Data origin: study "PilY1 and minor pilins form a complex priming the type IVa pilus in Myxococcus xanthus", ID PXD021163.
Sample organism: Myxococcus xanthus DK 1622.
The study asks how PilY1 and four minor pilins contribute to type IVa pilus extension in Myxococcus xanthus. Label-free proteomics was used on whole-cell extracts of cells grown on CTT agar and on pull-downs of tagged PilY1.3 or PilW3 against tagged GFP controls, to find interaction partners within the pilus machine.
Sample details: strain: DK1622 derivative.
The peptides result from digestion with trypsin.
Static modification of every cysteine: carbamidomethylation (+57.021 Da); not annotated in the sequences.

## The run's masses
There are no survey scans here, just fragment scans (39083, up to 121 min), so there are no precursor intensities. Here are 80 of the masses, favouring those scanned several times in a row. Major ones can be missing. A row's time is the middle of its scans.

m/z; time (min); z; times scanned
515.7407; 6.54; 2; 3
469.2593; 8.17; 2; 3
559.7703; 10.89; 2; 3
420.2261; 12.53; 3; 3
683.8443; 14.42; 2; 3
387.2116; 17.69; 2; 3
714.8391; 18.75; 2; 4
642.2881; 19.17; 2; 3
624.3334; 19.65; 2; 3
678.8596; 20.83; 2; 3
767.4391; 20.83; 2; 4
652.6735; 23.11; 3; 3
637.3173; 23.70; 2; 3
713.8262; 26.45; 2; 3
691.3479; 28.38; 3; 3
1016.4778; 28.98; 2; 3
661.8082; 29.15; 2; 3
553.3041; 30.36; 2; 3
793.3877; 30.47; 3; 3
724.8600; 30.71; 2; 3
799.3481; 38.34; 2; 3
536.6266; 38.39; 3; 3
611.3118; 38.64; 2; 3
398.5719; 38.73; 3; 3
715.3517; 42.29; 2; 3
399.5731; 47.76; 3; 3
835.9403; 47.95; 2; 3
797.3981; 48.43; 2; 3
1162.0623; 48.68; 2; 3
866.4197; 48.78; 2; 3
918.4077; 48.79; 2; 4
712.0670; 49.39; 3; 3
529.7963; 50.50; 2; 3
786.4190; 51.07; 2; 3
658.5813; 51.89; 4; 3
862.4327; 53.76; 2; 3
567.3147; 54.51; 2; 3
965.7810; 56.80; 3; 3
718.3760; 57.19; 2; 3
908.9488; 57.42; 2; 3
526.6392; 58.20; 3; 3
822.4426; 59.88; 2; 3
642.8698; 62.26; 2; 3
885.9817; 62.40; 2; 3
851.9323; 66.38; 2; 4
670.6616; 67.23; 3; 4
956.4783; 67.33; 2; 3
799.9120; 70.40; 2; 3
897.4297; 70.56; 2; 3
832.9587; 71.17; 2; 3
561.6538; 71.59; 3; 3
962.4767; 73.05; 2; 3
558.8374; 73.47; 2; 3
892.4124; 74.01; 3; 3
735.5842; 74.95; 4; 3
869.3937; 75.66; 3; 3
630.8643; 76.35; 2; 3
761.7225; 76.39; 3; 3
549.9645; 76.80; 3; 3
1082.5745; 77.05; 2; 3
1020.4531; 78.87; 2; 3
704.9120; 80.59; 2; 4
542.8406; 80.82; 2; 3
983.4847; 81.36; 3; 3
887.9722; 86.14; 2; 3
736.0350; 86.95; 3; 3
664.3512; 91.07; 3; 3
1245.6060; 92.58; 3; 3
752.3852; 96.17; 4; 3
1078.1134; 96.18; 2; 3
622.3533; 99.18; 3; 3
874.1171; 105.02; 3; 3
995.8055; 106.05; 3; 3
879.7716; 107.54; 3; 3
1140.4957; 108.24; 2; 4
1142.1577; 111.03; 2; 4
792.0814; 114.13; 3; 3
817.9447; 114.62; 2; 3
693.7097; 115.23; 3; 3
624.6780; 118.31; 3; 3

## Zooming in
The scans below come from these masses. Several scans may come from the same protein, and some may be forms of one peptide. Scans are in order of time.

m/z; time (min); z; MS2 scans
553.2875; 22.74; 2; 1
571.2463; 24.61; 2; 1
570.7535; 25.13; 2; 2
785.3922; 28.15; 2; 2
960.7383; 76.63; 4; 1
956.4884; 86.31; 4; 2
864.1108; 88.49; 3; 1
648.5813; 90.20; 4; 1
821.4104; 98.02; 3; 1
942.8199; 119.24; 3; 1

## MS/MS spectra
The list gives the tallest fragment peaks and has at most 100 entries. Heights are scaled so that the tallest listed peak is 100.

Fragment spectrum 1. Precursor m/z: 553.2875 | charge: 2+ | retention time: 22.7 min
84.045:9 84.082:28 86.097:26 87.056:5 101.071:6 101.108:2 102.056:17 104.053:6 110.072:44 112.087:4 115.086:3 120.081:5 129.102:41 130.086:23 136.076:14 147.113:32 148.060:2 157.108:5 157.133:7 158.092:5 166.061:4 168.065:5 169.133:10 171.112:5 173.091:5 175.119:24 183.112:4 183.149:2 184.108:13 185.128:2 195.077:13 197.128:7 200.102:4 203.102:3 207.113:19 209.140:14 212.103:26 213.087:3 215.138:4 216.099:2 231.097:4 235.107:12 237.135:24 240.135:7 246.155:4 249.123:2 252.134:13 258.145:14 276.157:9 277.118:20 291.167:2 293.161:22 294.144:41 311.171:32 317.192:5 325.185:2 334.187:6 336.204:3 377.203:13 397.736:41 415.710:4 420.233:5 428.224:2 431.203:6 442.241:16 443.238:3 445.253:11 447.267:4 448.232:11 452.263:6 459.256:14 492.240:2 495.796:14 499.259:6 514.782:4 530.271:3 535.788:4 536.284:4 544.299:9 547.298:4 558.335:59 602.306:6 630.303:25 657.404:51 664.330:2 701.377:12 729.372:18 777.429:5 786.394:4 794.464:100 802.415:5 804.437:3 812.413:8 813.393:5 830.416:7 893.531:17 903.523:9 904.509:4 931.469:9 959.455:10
Best match: RGLDGMVTEK
P(correct): 99%
Close rivals: none close
From: Lipoprotein (MXAN_4966, Q1D2K1)
Fragment assignments: 84.045 -> imm. E-H2O, 84.082 -> imm. K-NH3, 86.097 -> imm. L/I, 101.108 -> imm. K, 102.056 -> imm. E, 104.053 -> imm. M, 112.087 -> imm. R-NH3, 129.102 -> y_1-H2O, 130.086 -> y_1-NH3, 147.113 -> y_1, 258.145 -> y_2-H2O, 276.157 -> y_2, 377.203 -> y_3, 415.710 -> b_8++, 442.241 -> b_4, 499.259 -> b_5, 602.306 -> a_6, 630.303 -> b_6, 664.330 -> y_6, 701.377 -> a_7, 729.372 -> b_7, 812.413 -> b_8-H2O, 813.393 -> b_8-NH3, 830.416 -> b_8, 931.469 -> y_9-H2O, 959.455 -> b_9
Probably co-isolated: NPVHVLQAAR, 2+, precursor 552.82. Ions: 175.119 -> y_1, 212.103 -> b_2, 246.155 -> y_2, 311.171 -> b_3, 317.192 -> y_3, 445.253 -> y_4, 448.232 -> b_4, 547.298 -> b_5, 558.335 -> y_5, 657.404 -> y_6, 794.464 -> y_7, 893.531 -> y_8

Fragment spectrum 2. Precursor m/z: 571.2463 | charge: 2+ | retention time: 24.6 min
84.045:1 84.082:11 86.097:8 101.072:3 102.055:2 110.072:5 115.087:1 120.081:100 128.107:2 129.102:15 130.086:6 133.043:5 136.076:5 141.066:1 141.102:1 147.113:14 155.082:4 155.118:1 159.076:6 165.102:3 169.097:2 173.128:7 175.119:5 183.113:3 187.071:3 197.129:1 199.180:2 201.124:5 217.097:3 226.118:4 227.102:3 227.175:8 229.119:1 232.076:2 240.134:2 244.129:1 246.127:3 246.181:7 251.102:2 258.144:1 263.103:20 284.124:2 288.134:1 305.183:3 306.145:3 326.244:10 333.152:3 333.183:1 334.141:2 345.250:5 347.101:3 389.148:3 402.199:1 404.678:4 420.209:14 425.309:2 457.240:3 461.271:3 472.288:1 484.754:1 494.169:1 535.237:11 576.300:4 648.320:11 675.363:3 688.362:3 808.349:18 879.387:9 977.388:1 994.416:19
Best match: FN(deam)ACLDSGEK
P(correct): 99%
Close rivals: none close
From: Lipoprotein (MXAN_4966, Q1D2K1)
Fragment assignments: 84.045 -> imm. E-H2O, 84.082 -> imm. K-NH3, 86.097 -> imm. L/I, 102.055 -> imm. E, 120.081 -> imm. F, 129.102 -> y_1-H2O, 130.086 -> y_1-NH3, 133.043 -> imm. C(cam), 147.113 -> y_1, 159.076 -> internal N(deam)A-CO, 187.071 -> internal N(deam)A, 201.124 -> internal LD-CO, 229.119 -> internal LD, 232.076 -> internal AC, 258.144 -> y_2-H2O, 263.103 -> b_2, 306.145 -> a_3, 334.141 -> b_3, 347.101 -> internal N(deam)AC, 389.148 -> internal CLD, 402.199 -> y_4-H2O, 404.678 -> y_7++, 420.209 -> y_4, 494.169 -> b_4, 535.237 -> y_5, 648.320 -> y_6, 808.349 -> y_7, 879.387 -> y_8, 977.388 -> y_9-NH3, 994.416 -> y_9

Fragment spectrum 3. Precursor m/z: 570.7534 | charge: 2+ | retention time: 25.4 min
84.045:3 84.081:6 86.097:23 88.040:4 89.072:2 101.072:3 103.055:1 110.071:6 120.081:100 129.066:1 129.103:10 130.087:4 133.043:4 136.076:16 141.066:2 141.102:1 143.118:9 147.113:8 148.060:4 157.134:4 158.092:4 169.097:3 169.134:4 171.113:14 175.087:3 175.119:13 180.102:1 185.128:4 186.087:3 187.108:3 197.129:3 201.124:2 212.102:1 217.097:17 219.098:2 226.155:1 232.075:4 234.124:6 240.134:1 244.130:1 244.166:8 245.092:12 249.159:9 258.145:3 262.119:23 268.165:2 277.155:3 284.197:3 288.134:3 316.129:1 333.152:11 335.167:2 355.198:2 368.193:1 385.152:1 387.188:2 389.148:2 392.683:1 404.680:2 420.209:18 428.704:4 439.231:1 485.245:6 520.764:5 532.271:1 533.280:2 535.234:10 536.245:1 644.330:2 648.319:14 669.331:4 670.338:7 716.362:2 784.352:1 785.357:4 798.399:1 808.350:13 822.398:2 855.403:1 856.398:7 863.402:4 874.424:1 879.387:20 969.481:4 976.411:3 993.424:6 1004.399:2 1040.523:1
Compared with scan 2, the neutral mass is about 0.99 Da lighter. Recurring here: scan 2's y_1, y_4, y_5, y_6, y_7, y_7++ and y_8. Moved by the same mass: that scan's b_2 to 262.119, b_3 to 333.152, y_9 to 993.424.
Best match: FNACLDSGEK
P(correct): 99%
Close rivals: none close
From: Lipoprotein (MXAN_4966, Q1D2K1)
Fragment assignments: 84.045 -> imm. E-H2O, 84.081 -> imm. K-NH3, 86.097 -> imm. L/I, 88.040 -> imm. D, 120.081 -> imm. F, 129.103 -> y_1-H2O, 130.087 -> y_1-NH3, 133.043 -> imm. C(cam), 147.113 -> y_1, 158.092 -> internal NA-CO, 186.087 -> internal NA, 232.075 -> internal AC, 234.124 -> a_2, 245.092 -> b_2-NH3, 258.145 -> y_2-H2O, 262.119 -> b_2, 316.129 -> b_3-NH3, 333.152 -> b_3, 389.148 -> internal CLD, 404.680 -> y_7++, 420.209 -> y_4, 535.234 -> y_5, 648.319 -> y_6, 808.350 -> y_7, 879.387 -> y_8, 976.411 -> y_9-NH3, 993.424 -> y_9

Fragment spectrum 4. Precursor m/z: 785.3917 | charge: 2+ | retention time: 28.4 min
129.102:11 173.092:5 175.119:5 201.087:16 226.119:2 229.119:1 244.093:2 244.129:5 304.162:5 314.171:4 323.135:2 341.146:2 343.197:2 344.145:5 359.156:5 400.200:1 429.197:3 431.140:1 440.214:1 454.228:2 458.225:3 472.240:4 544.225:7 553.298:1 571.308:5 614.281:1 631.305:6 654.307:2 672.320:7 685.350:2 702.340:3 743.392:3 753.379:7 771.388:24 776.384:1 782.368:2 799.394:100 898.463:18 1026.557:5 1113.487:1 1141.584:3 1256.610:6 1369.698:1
Best match: AEIDDKVPAPTEER
P(correct): 99%
Close rivals: none close
From: Lipoprotein (MXAN_4966, Q1D2K1)
Fragment assignments: 173.092 -> a_2, 175.119 -> y_1, 201.087 -> b_2, 229.119 -> internal ID, 244.129 -> internal DK, 304.162 -> y_2, 314.171 -> b_3, 343.197 -> internal DKV, 344.145 -> internal IDD, 359.156 -> internal DDK, 400.200 -> y_7++, 429.197 -> b_4, 458.225 -> internal DDKV, 472.240 -> internal IDDK, 544.225 -> b_5, 614.281 -> y_5-NH3, 631.305 -> y_5, 654.307 -> b_6-H2O, 672.320 -> b_6, 685.350 -> y_12++, 702.340 -> y_6, 743.392 -> a_7, 753.379 -> b_7-H2O, 771.388 -> b_7, 776.384 -> parent-H2O++, 782.368 -> y_7-NH3, 799.394 -> y_7, 898.463 -> y_8, 1026.557 -> y_9, 1141.584 -> y_10, 1256.610 -> y_11, 1369.698 -> y_12

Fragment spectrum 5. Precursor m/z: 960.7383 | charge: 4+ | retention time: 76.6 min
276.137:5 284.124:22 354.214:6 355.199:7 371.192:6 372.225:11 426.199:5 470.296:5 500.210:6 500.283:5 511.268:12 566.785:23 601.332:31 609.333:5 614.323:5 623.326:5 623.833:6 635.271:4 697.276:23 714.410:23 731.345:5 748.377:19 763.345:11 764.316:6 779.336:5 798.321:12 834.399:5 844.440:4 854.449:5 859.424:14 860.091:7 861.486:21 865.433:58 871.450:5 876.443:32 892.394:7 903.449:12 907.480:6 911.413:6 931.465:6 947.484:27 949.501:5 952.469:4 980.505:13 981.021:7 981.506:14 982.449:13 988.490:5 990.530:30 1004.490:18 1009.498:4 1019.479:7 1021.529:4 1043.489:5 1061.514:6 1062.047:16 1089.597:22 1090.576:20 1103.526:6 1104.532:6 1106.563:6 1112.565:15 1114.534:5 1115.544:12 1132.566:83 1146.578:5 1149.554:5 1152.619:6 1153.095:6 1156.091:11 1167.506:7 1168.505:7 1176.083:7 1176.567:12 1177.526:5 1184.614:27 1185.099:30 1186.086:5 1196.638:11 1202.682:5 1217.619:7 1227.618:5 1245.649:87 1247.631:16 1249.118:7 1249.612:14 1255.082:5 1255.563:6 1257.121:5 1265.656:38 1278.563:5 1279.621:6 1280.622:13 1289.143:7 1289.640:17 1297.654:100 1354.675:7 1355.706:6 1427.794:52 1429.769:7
Best match: IKEVYDGAAGQLPEGSTYEQM(ox)KPQIVEFLTQQPK selected as M+1
P(correct): 99%
Close rivals: none close
From: Lipoprotein (MXAN_4966, Q1D2K1)
Fragment assignments: 276.137 -> internal M(ox)K, 284.124 -> internal PEG, 354.214 -> y_3-H2O, 355.199 -> y_3-NH3, 372.225 -> y_3, 470.296 -> b_4, 500.283 -> y_4, 566.785 -> b_11++, 601.332 -> y_5, 614.323 -> b_12-H2O++, 623.326 -> b_12++, 623.833 -> b_12++ isotope, 635.271 -> internal PEGSTY, 714.410 -> y_6, 748.377 -> b_6, 859.424 -> b_8-NH3, 861.486 -> y_7, 865.433 -> y_22+++, 876.443 -> b_8, 907.480 -> y_15-NH3++, 931.465 -> b_18-H2O++, 947.484 -> b_9, 980.505 -> y_16++, 988.490 -> y_26+++, 990.530 -> y_8, 1004.490 -> b_10, 1062.047 -> y_17++, 1089.597 -> y_9, 1112.565 -> y_18++, 1114.534 -> b_11-H2O, 1115.544 -> b_11-NH3, 1132.566 -> b_11, 1156.091 -> y_19++, 1176.083 -> y_20-NH3++, 1184.614 -> y_20++, 1202.682 -> y_10, 1227.618 -> b_12-H2O, 1245.649 -> b_12, 1249.118 -> y_21++, 1249.612 -> y_21++ isotope, 1255.082 -> b_23++, 1289.143 -> y_22-NH3++, 1289.640 -> y_22-NH3++ isotope, 1297.654 -> y_22++, 1427.794 -> y_12

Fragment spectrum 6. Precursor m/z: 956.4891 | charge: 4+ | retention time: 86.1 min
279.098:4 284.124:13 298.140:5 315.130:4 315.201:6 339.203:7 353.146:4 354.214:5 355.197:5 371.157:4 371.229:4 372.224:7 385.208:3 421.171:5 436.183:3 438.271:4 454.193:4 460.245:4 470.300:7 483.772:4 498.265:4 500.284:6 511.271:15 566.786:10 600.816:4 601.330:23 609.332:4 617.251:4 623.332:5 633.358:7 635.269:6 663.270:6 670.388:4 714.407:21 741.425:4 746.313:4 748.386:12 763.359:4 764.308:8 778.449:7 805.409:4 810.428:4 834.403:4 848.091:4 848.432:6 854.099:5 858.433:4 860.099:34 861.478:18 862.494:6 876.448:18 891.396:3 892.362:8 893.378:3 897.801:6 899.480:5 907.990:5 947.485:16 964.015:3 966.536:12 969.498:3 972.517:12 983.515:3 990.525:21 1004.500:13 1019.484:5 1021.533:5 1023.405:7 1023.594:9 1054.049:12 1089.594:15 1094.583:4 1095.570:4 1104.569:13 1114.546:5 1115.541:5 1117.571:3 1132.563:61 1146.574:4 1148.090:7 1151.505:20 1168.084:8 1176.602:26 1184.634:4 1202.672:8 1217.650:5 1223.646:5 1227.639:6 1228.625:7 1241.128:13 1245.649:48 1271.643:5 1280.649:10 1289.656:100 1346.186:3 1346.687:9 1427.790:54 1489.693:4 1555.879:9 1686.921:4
Best match: IKEVYDGAAGQLPEGSTYEQMKPQIVEFLTQQPK
P(correct): 99%
Close rivals: none close
From: Lipoprotein (MXAN_4966, Q1D2K1)
Fragment assignments: 279.098 -> internal YD, 284.124 -> internal PEG, 315.130 -> internal DGAA, 339.203 -> internal QLP, 354.214 -> y_3-H2O, 355.197 -> y_3-NH3, 371.157 -> internal PEGS, 371.229 -> b_3, 372.224 -> y_3, 421.171 -> internal YEQ, 438.271 -> internal PQIV, 470.300 -> b_4, 500.284 -> y_4, 566.786 -> b_11++, 601.330 -> y_5, 623.332 -> b_12++, 633.358 -> b_5, 635.269 -> internal PEGSTY, 714.407 -> y_6, 748.386 -> b_6, 778.449 -> y_13++, 805.409 -> b_7, 858.433 -> b_8-H2O, 860.099 -> y_22+++, 861.478 -> y_7, 876.448 -> b_8, 897.801 -> y_23+++, 899.480 -> y_15-NH3++, 907.990 -> y_15++, 947.485 -> b_9, 964.015 -> y_16-NH3++, 972.517 -> y_16++, 990.525 -> y_8, 1004.500 -> b_10, 1054.049 -> y_17++, 1089.594 -> y_9, 1095.570 -> y_18-H2O++, 1104.569 -> y_18++, 1114.546 -> b_11-H2O, 1115.541 -> b_11-NH3, 1132.563 -> b_11, 1148.090 -> y_19++, 1168.084 -> y_20-NH3++, 1176.602 -> y_20++, 1202.672 -> y_10, 1217.650 -> a_12, 1227.639 -> b_12-H2O, 1228.625 -> b_12-NH3, 1241.128 -> y_21++, 1245.649 -> b_12, 1280.649 -> y_22-H2O++, 1289.656 -> y_22++, 1346.186 -> y_23++, 1346.687 -> y_23++ isotope, 1427.790 -> y_12, 1555.879 -> y_13, 1686.921 -> y_14

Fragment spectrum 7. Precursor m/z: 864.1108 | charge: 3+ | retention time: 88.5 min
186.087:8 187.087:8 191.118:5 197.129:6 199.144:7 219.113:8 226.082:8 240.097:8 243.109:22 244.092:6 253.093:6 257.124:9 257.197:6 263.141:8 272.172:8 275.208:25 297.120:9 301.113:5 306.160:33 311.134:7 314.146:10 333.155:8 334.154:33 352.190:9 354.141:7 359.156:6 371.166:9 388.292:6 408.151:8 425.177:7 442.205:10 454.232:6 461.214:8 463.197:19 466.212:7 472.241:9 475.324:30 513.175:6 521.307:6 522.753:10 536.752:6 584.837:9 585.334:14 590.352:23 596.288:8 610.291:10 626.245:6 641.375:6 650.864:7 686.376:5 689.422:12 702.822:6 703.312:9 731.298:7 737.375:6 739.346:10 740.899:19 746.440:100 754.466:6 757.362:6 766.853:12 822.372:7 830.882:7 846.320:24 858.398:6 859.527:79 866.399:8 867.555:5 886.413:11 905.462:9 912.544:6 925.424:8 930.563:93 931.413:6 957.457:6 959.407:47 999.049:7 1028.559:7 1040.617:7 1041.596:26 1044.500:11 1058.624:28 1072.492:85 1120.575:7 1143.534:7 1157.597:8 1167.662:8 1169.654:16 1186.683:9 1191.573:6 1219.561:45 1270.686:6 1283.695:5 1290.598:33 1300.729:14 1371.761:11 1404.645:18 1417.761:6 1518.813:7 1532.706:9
Best match: FWEMHDLLFANQQALGVDSLKK
P(correct): 99%
Close rivals: none close
From: Lipoprotein (MXAN_4966, Q1D2K1)
Fragment assignments: 186.087 -> internal AN, 191.118 -> internal FA-CO, 219.113 -> internal FA, 243.109 -> internal NQ, 253.093 -> internal HD, 257.124 -> internal QQ, 257.197 -> y_2-H2O, 275.208 -> y_2, 306.160 -> a_2, 314.146 -> internal ANQ, 333.155 -> internal FAN, 334.154 -> b_2, 359.156 -> internal GVDS, 371.166 -> internal NQQ, 388.292 -> y_3, 442.205 -> internal ANQQ, 461.214 -> internal FANQ, 463.197 -> b_3, 475.324 -> y_4, 513.175 -> internal EMHD, 521.307 -> y_10-NH3++, 536.752 -> b_8++, 584.837 -> y_11-H2O++, 585.334 -> y_11-NH3++, 590.352 -> y_5, 610.291 -> b_9++, 650.864 -> y_12++, 686.376 -> y_13++, 689.422 -> y_6, 702.822 -> b_11++, 731.298 -> b_5, 746.440 -> y_7, 766.853 -> b_12++, 822.372 -> b_13-NH3++, 830.882 -> b_13++, 846.320 -> b_6, 859.527 -> y_8, 866.399 -> b_14++, 912.544 -> y_9-H2O, 930.563 -> y_9, 931.413 -> a_7, 959.407 -> b_7, 999.049 -> y_18++, 1040.617 -> y_10-H2O, 1041.596 -> y_10-NH3, 1044.500 -> a_8, 1058.624 -> y_10, 1072.492 -> b_8, 1120.575 -> y_20-NH3++, 1169.654 -> y_11-NH3, 1186.683 -> y_11, 1191.573 -> a_9, 1219.561 -> b_9, 1283.695 -> y_12-NH3, 1290.598 -> b_10, 1300.729 -> y_12, 1371.761 -> y_13, 1404.645 -> b_11, 1518.813 -> y_14, 1532.706 -> b_12

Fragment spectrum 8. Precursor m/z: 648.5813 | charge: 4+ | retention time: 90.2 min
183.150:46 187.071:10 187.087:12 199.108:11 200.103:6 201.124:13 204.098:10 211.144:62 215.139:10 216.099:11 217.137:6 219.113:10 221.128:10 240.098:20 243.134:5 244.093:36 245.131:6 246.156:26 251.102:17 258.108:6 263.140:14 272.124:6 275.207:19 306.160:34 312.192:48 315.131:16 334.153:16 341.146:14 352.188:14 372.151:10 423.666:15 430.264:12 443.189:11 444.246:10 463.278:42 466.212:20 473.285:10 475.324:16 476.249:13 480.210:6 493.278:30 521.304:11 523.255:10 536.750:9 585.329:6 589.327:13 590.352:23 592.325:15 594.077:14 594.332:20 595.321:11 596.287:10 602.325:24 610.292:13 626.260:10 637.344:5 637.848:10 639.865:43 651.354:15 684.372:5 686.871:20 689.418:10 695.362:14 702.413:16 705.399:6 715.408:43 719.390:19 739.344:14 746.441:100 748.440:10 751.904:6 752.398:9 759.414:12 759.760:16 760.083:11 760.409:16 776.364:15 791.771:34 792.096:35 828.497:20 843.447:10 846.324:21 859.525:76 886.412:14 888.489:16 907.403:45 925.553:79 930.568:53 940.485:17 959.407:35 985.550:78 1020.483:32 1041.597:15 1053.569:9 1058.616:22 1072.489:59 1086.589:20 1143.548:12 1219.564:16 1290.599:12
Compared with scan 7, the neutral mass is about 0.99 Da heavier. Shared peaks include scan 7's y_2, y_4, y_5, y_6, y_7, y_8, y_9 and y_10. Shifted by that mass, divided by the ion's charge: scan 7's y_12++ to 651.354, y_13++ to 686.871.
Best match: FWEMHDLLFAN(deam)QQALGVDSLKK
P(correct): 65%
Close rivals: FWEMHDLLFANQ(deam)QALGVDSLKK, 30%
Same sequence; the site is what is uncertain.
From: Lipoprotein (MXAN_4966, Q1D2K1)
Fragment assignments (best match): 272.124 -> internal GVD, 275.207 -> y_2, 306.160 -> a_2, 315.131 -> internal AN(deam)Q, 334.153 -> b_2, 372.151 -> internal N(deam)QQ, 423.666 -> b_6++, 430.264 -> y_8++, 443.189 -> internal AN(deam)QQ, 444.246 -> internal DSLK, 475.324 -> y_4, 480.210 -> b_7++, 521.304 -> y_10-NH3++, 536.750 -> b_8++, 585.329 -> y_11-NH3++, 590.352 -> y_5, 610.292 -> b_9++, 651.354 -> y_12++, 686.871 -> y_13++, 689.418 -> y_6, 746.441 -> y_7, 751.904 -> y_14-NH3++, 760.409 -> y_14++, 846.324 -> b_6, 859.525 -> y_8, 930.568 -> y_9, 959.407 -> b_7, 1041.597 -> y_10-NH3, 1058.616 -> y_10, 1072.489 -> b_8, 1219.564 -> b_9, 1290.599 -> b_10

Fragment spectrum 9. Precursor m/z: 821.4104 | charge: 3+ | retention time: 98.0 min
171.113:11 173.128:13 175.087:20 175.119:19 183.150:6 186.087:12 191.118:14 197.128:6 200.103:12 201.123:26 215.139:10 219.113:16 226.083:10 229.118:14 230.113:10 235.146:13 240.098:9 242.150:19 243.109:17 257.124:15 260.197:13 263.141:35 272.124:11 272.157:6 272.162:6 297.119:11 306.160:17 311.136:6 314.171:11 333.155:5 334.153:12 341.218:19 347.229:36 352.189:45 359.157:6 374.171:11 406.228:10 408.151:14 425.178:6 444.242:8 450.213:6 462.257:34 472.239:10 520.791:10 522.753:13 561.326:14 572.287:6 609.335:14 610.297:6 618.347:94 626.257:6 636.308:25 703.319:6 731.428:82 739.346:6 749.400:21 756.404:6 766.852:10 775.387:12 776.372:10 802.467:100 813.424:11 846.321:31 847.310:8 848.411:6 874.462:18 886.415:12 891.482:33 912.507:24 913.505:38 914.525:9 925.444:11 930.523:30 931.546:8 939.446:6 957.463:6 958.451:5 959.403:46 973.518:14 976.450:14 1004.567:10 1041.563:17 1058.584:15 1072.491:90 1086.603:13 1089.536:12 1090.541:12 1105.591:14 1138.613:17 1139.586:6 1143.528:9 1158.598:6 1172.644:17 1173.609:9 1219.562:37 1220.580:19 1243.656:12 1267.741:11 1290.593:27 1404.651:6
Against scan 7, the neutral mass is about 128.10 Da lighter. Shared peaks include scan 7's b_2, b_6, b_7, b_8, b_9, b_10, b_11 and b_12++. Shifted by that mass: that scan's y_3 to 260.197 (y_2 here), y_4 to 347.229 (y_3 here), y_5 to 462.257 (y_4 here), y_6 to 561.326 (y_5 here), y_7 to 618.347 (y_6 here).
Best match: FWEMHDLLFANQQALGVDSLK
P(correct): 99%
Close rivals: none close
From: Lipoprotein (MXAN_4966, Q1D2K1)
Fragment assignments: 171.113 -> internal LG, 173.128 -> internal SL-CO, 186.087 -> internal AN, 191.118 -> internal FA-CO, 200.103 -> internal QA, 201.123 -> internal SL, 219.113 -> internal FA, 229.118 -> internal DL, 242.150 -> internal ALG, 243.109 -> internal NQ, 257.124 -> internal QQ, 260.197 -> y_2, 272.124 -> internal GVD, 272.162 -> y_5-H2O++, 306.160 -> a_2, 333.155 -> internal FAN, 334.153 -> b_2, 341.218 -> internal ALGV, 347.229 -> y_3, 359.157 -> internal GVDS, 444.242 -> y_4-H2O, 462.257 -> y_4, 520.791 -> y_10-H2O++, 561.326 -> y_5, 618.347 -> y_6, 731.428 -> y_7, 766.852 -> b_12++, 802.467 -> y_8, 846.321 -> b_6, 912.507 -> y_9-H2O, 913.505 -> y_9-NH3, 930.523 -> y_9, 959.403 -> b_7, 1041.563 -> y_10-NH3, 1058.584 -> y_10, 1072.491 -> b_8, 1219.562 -> b_9, 1243.656 -> y_12, 1290.593 -> b_10, 1404.651 -> b_11

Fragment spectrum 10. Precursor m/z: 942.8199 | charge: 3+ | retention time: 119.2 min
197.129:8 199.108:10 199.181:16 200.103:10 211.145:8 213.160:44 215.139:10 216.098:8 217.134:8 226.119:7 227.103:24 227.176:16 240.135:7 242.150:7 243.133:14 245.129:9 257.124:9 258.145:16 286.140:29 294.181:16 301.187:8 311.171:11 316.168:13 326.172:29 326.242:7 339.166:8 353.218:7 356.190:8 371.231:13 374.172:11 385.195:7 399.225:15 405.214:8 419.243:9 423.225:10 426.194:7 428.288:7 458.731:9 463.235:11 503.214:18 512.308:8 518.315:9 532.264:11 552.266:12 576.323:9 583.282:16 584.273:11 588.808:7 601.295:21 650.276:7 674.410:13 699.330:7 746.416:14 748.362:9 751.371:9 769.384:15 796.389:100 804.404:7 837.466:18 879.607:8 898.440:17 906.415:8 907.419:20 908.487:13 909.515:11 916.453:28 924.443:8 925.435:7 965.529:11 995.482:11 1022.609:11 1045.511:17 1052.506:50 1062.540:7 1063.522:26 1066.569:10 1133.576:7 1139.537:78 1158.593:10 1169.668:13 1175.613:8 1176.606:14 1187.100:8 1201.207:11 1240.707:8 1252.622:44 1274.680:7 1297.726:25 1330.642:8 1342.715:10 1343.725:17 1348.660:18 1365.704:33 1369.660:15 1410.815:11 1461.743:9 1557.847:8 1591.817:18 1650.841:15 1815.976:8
Best match: QAGVSGTPAFFIN(deam)GILLSGAQPFEEFK
P(correct): 95%
Close rivals: none close
From: Lipoprotein (MXAN_4966, Q1D2K1)
Fragment assignments: 199.108 -> internal TP, 199.181 -> internal IL-CO, 200.103 -> b_2, 216.098 -> internal SGA, 217.134 -> internal PF-CO, 226.119 -> internal QP, 227.176 -> internal IL, 240.135 -> internal LSG-H2O, 245.129 -> internal PF, 257.124 -> b_3, 258.145 -> internal LSG, 286.140 -> internal IN(deam)G, 294.181 -> y_2, 316.168 -> internal PAF, 339.166 -> b_4-NH3, 356.190 -> b_4, 371.231 -> internal LLSG, 374.172 -> internal PFE, 399.225 -> internal IN(deam)GI, 405.214 -> y_3-H2O, 423.225 -> y_3, 426.194 -> b_5-NH3, 463.235 -> internal PAFF, 503.214 -> internal PFEE, 552.266 -> y_4, 583.282 -> b_7-H2O, 584.273 -> b_7-NH3, 601.295 -> b_7, 699.330 -> y_5, 751.371 -> b_9-H2O, 769.384 -> b_9, 796.389 -> y_6, 898.440 -> b_10-H2O, 907.419 -> y_7-NH3, 916.453 -> b_10, 924.443 -> y_7, 995.482 -> y_8, 1045.511 -> b_11-H2O, 1052.506 -> y_9, 1063.522 -> b_11, 1139.537 -> y_10, 1158.593 -> b_12-H2O, 1176.606 -> b_12, 1252.622 -> y_11, 1330.642 -> b_14-H2O, 1348.660 -> b_14, 1365.704 -> y_12, 1461.743 -> b_15, 1650.841 -> y_15

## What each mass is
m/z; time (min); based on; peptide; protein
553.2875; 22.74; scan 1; RGLDGMVTEK; Lipoprotein (Q1D2K1)
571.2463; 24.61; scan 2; FN(deam)ACLDSGEK; Lipoprotein (Q1D2K1)
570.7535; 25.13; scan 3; FNACLDSGEK; Lipoprotein (Q1D2K1)
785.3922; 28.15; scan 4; AEIDDKVPAPTEER; Lipoprotein (Q1D2K1)
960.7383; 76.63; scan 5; IKEVYDGAAGQLPEGSTYEQM(ox)KPQIVEFLTQQPK selected as M+1; Lipoprotein (Q1D2K1)
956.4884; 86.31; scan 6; IKEVYDGAAGQLPEGSTYEQMKPQIVEFLTQQPK; Lipoprotein (Q1D2K1)
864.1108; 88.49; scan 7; FWEMHDLLFANQQALGVDSLKK; Lipoprotein (Q1D2K1)
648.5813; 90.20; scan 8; FWEMHDLLFAN(deam)QQALGVDSLKK (site uncertain); Lipoprotein (Q1D2K1)
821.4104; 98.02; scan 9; FWEMHDLLFANQQALGVDSLK; Lipoprotein (Q1D2K1)
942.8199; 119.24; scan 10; QAGVSGTPAFFIN(deam)GILLSGAQPFEEFK; Lipoprotein (Q1D2K1)

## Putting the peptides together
- Scans 1, 2, 3, 4, 5, 6, 7, 8, 9 and 10: 7 peptides of Lipoprotein (MXAN_4966, Q1D2K1). These scans cover residues 82-91, 110-157, 268-289, 301-310 and 323-349 of its 361 residues.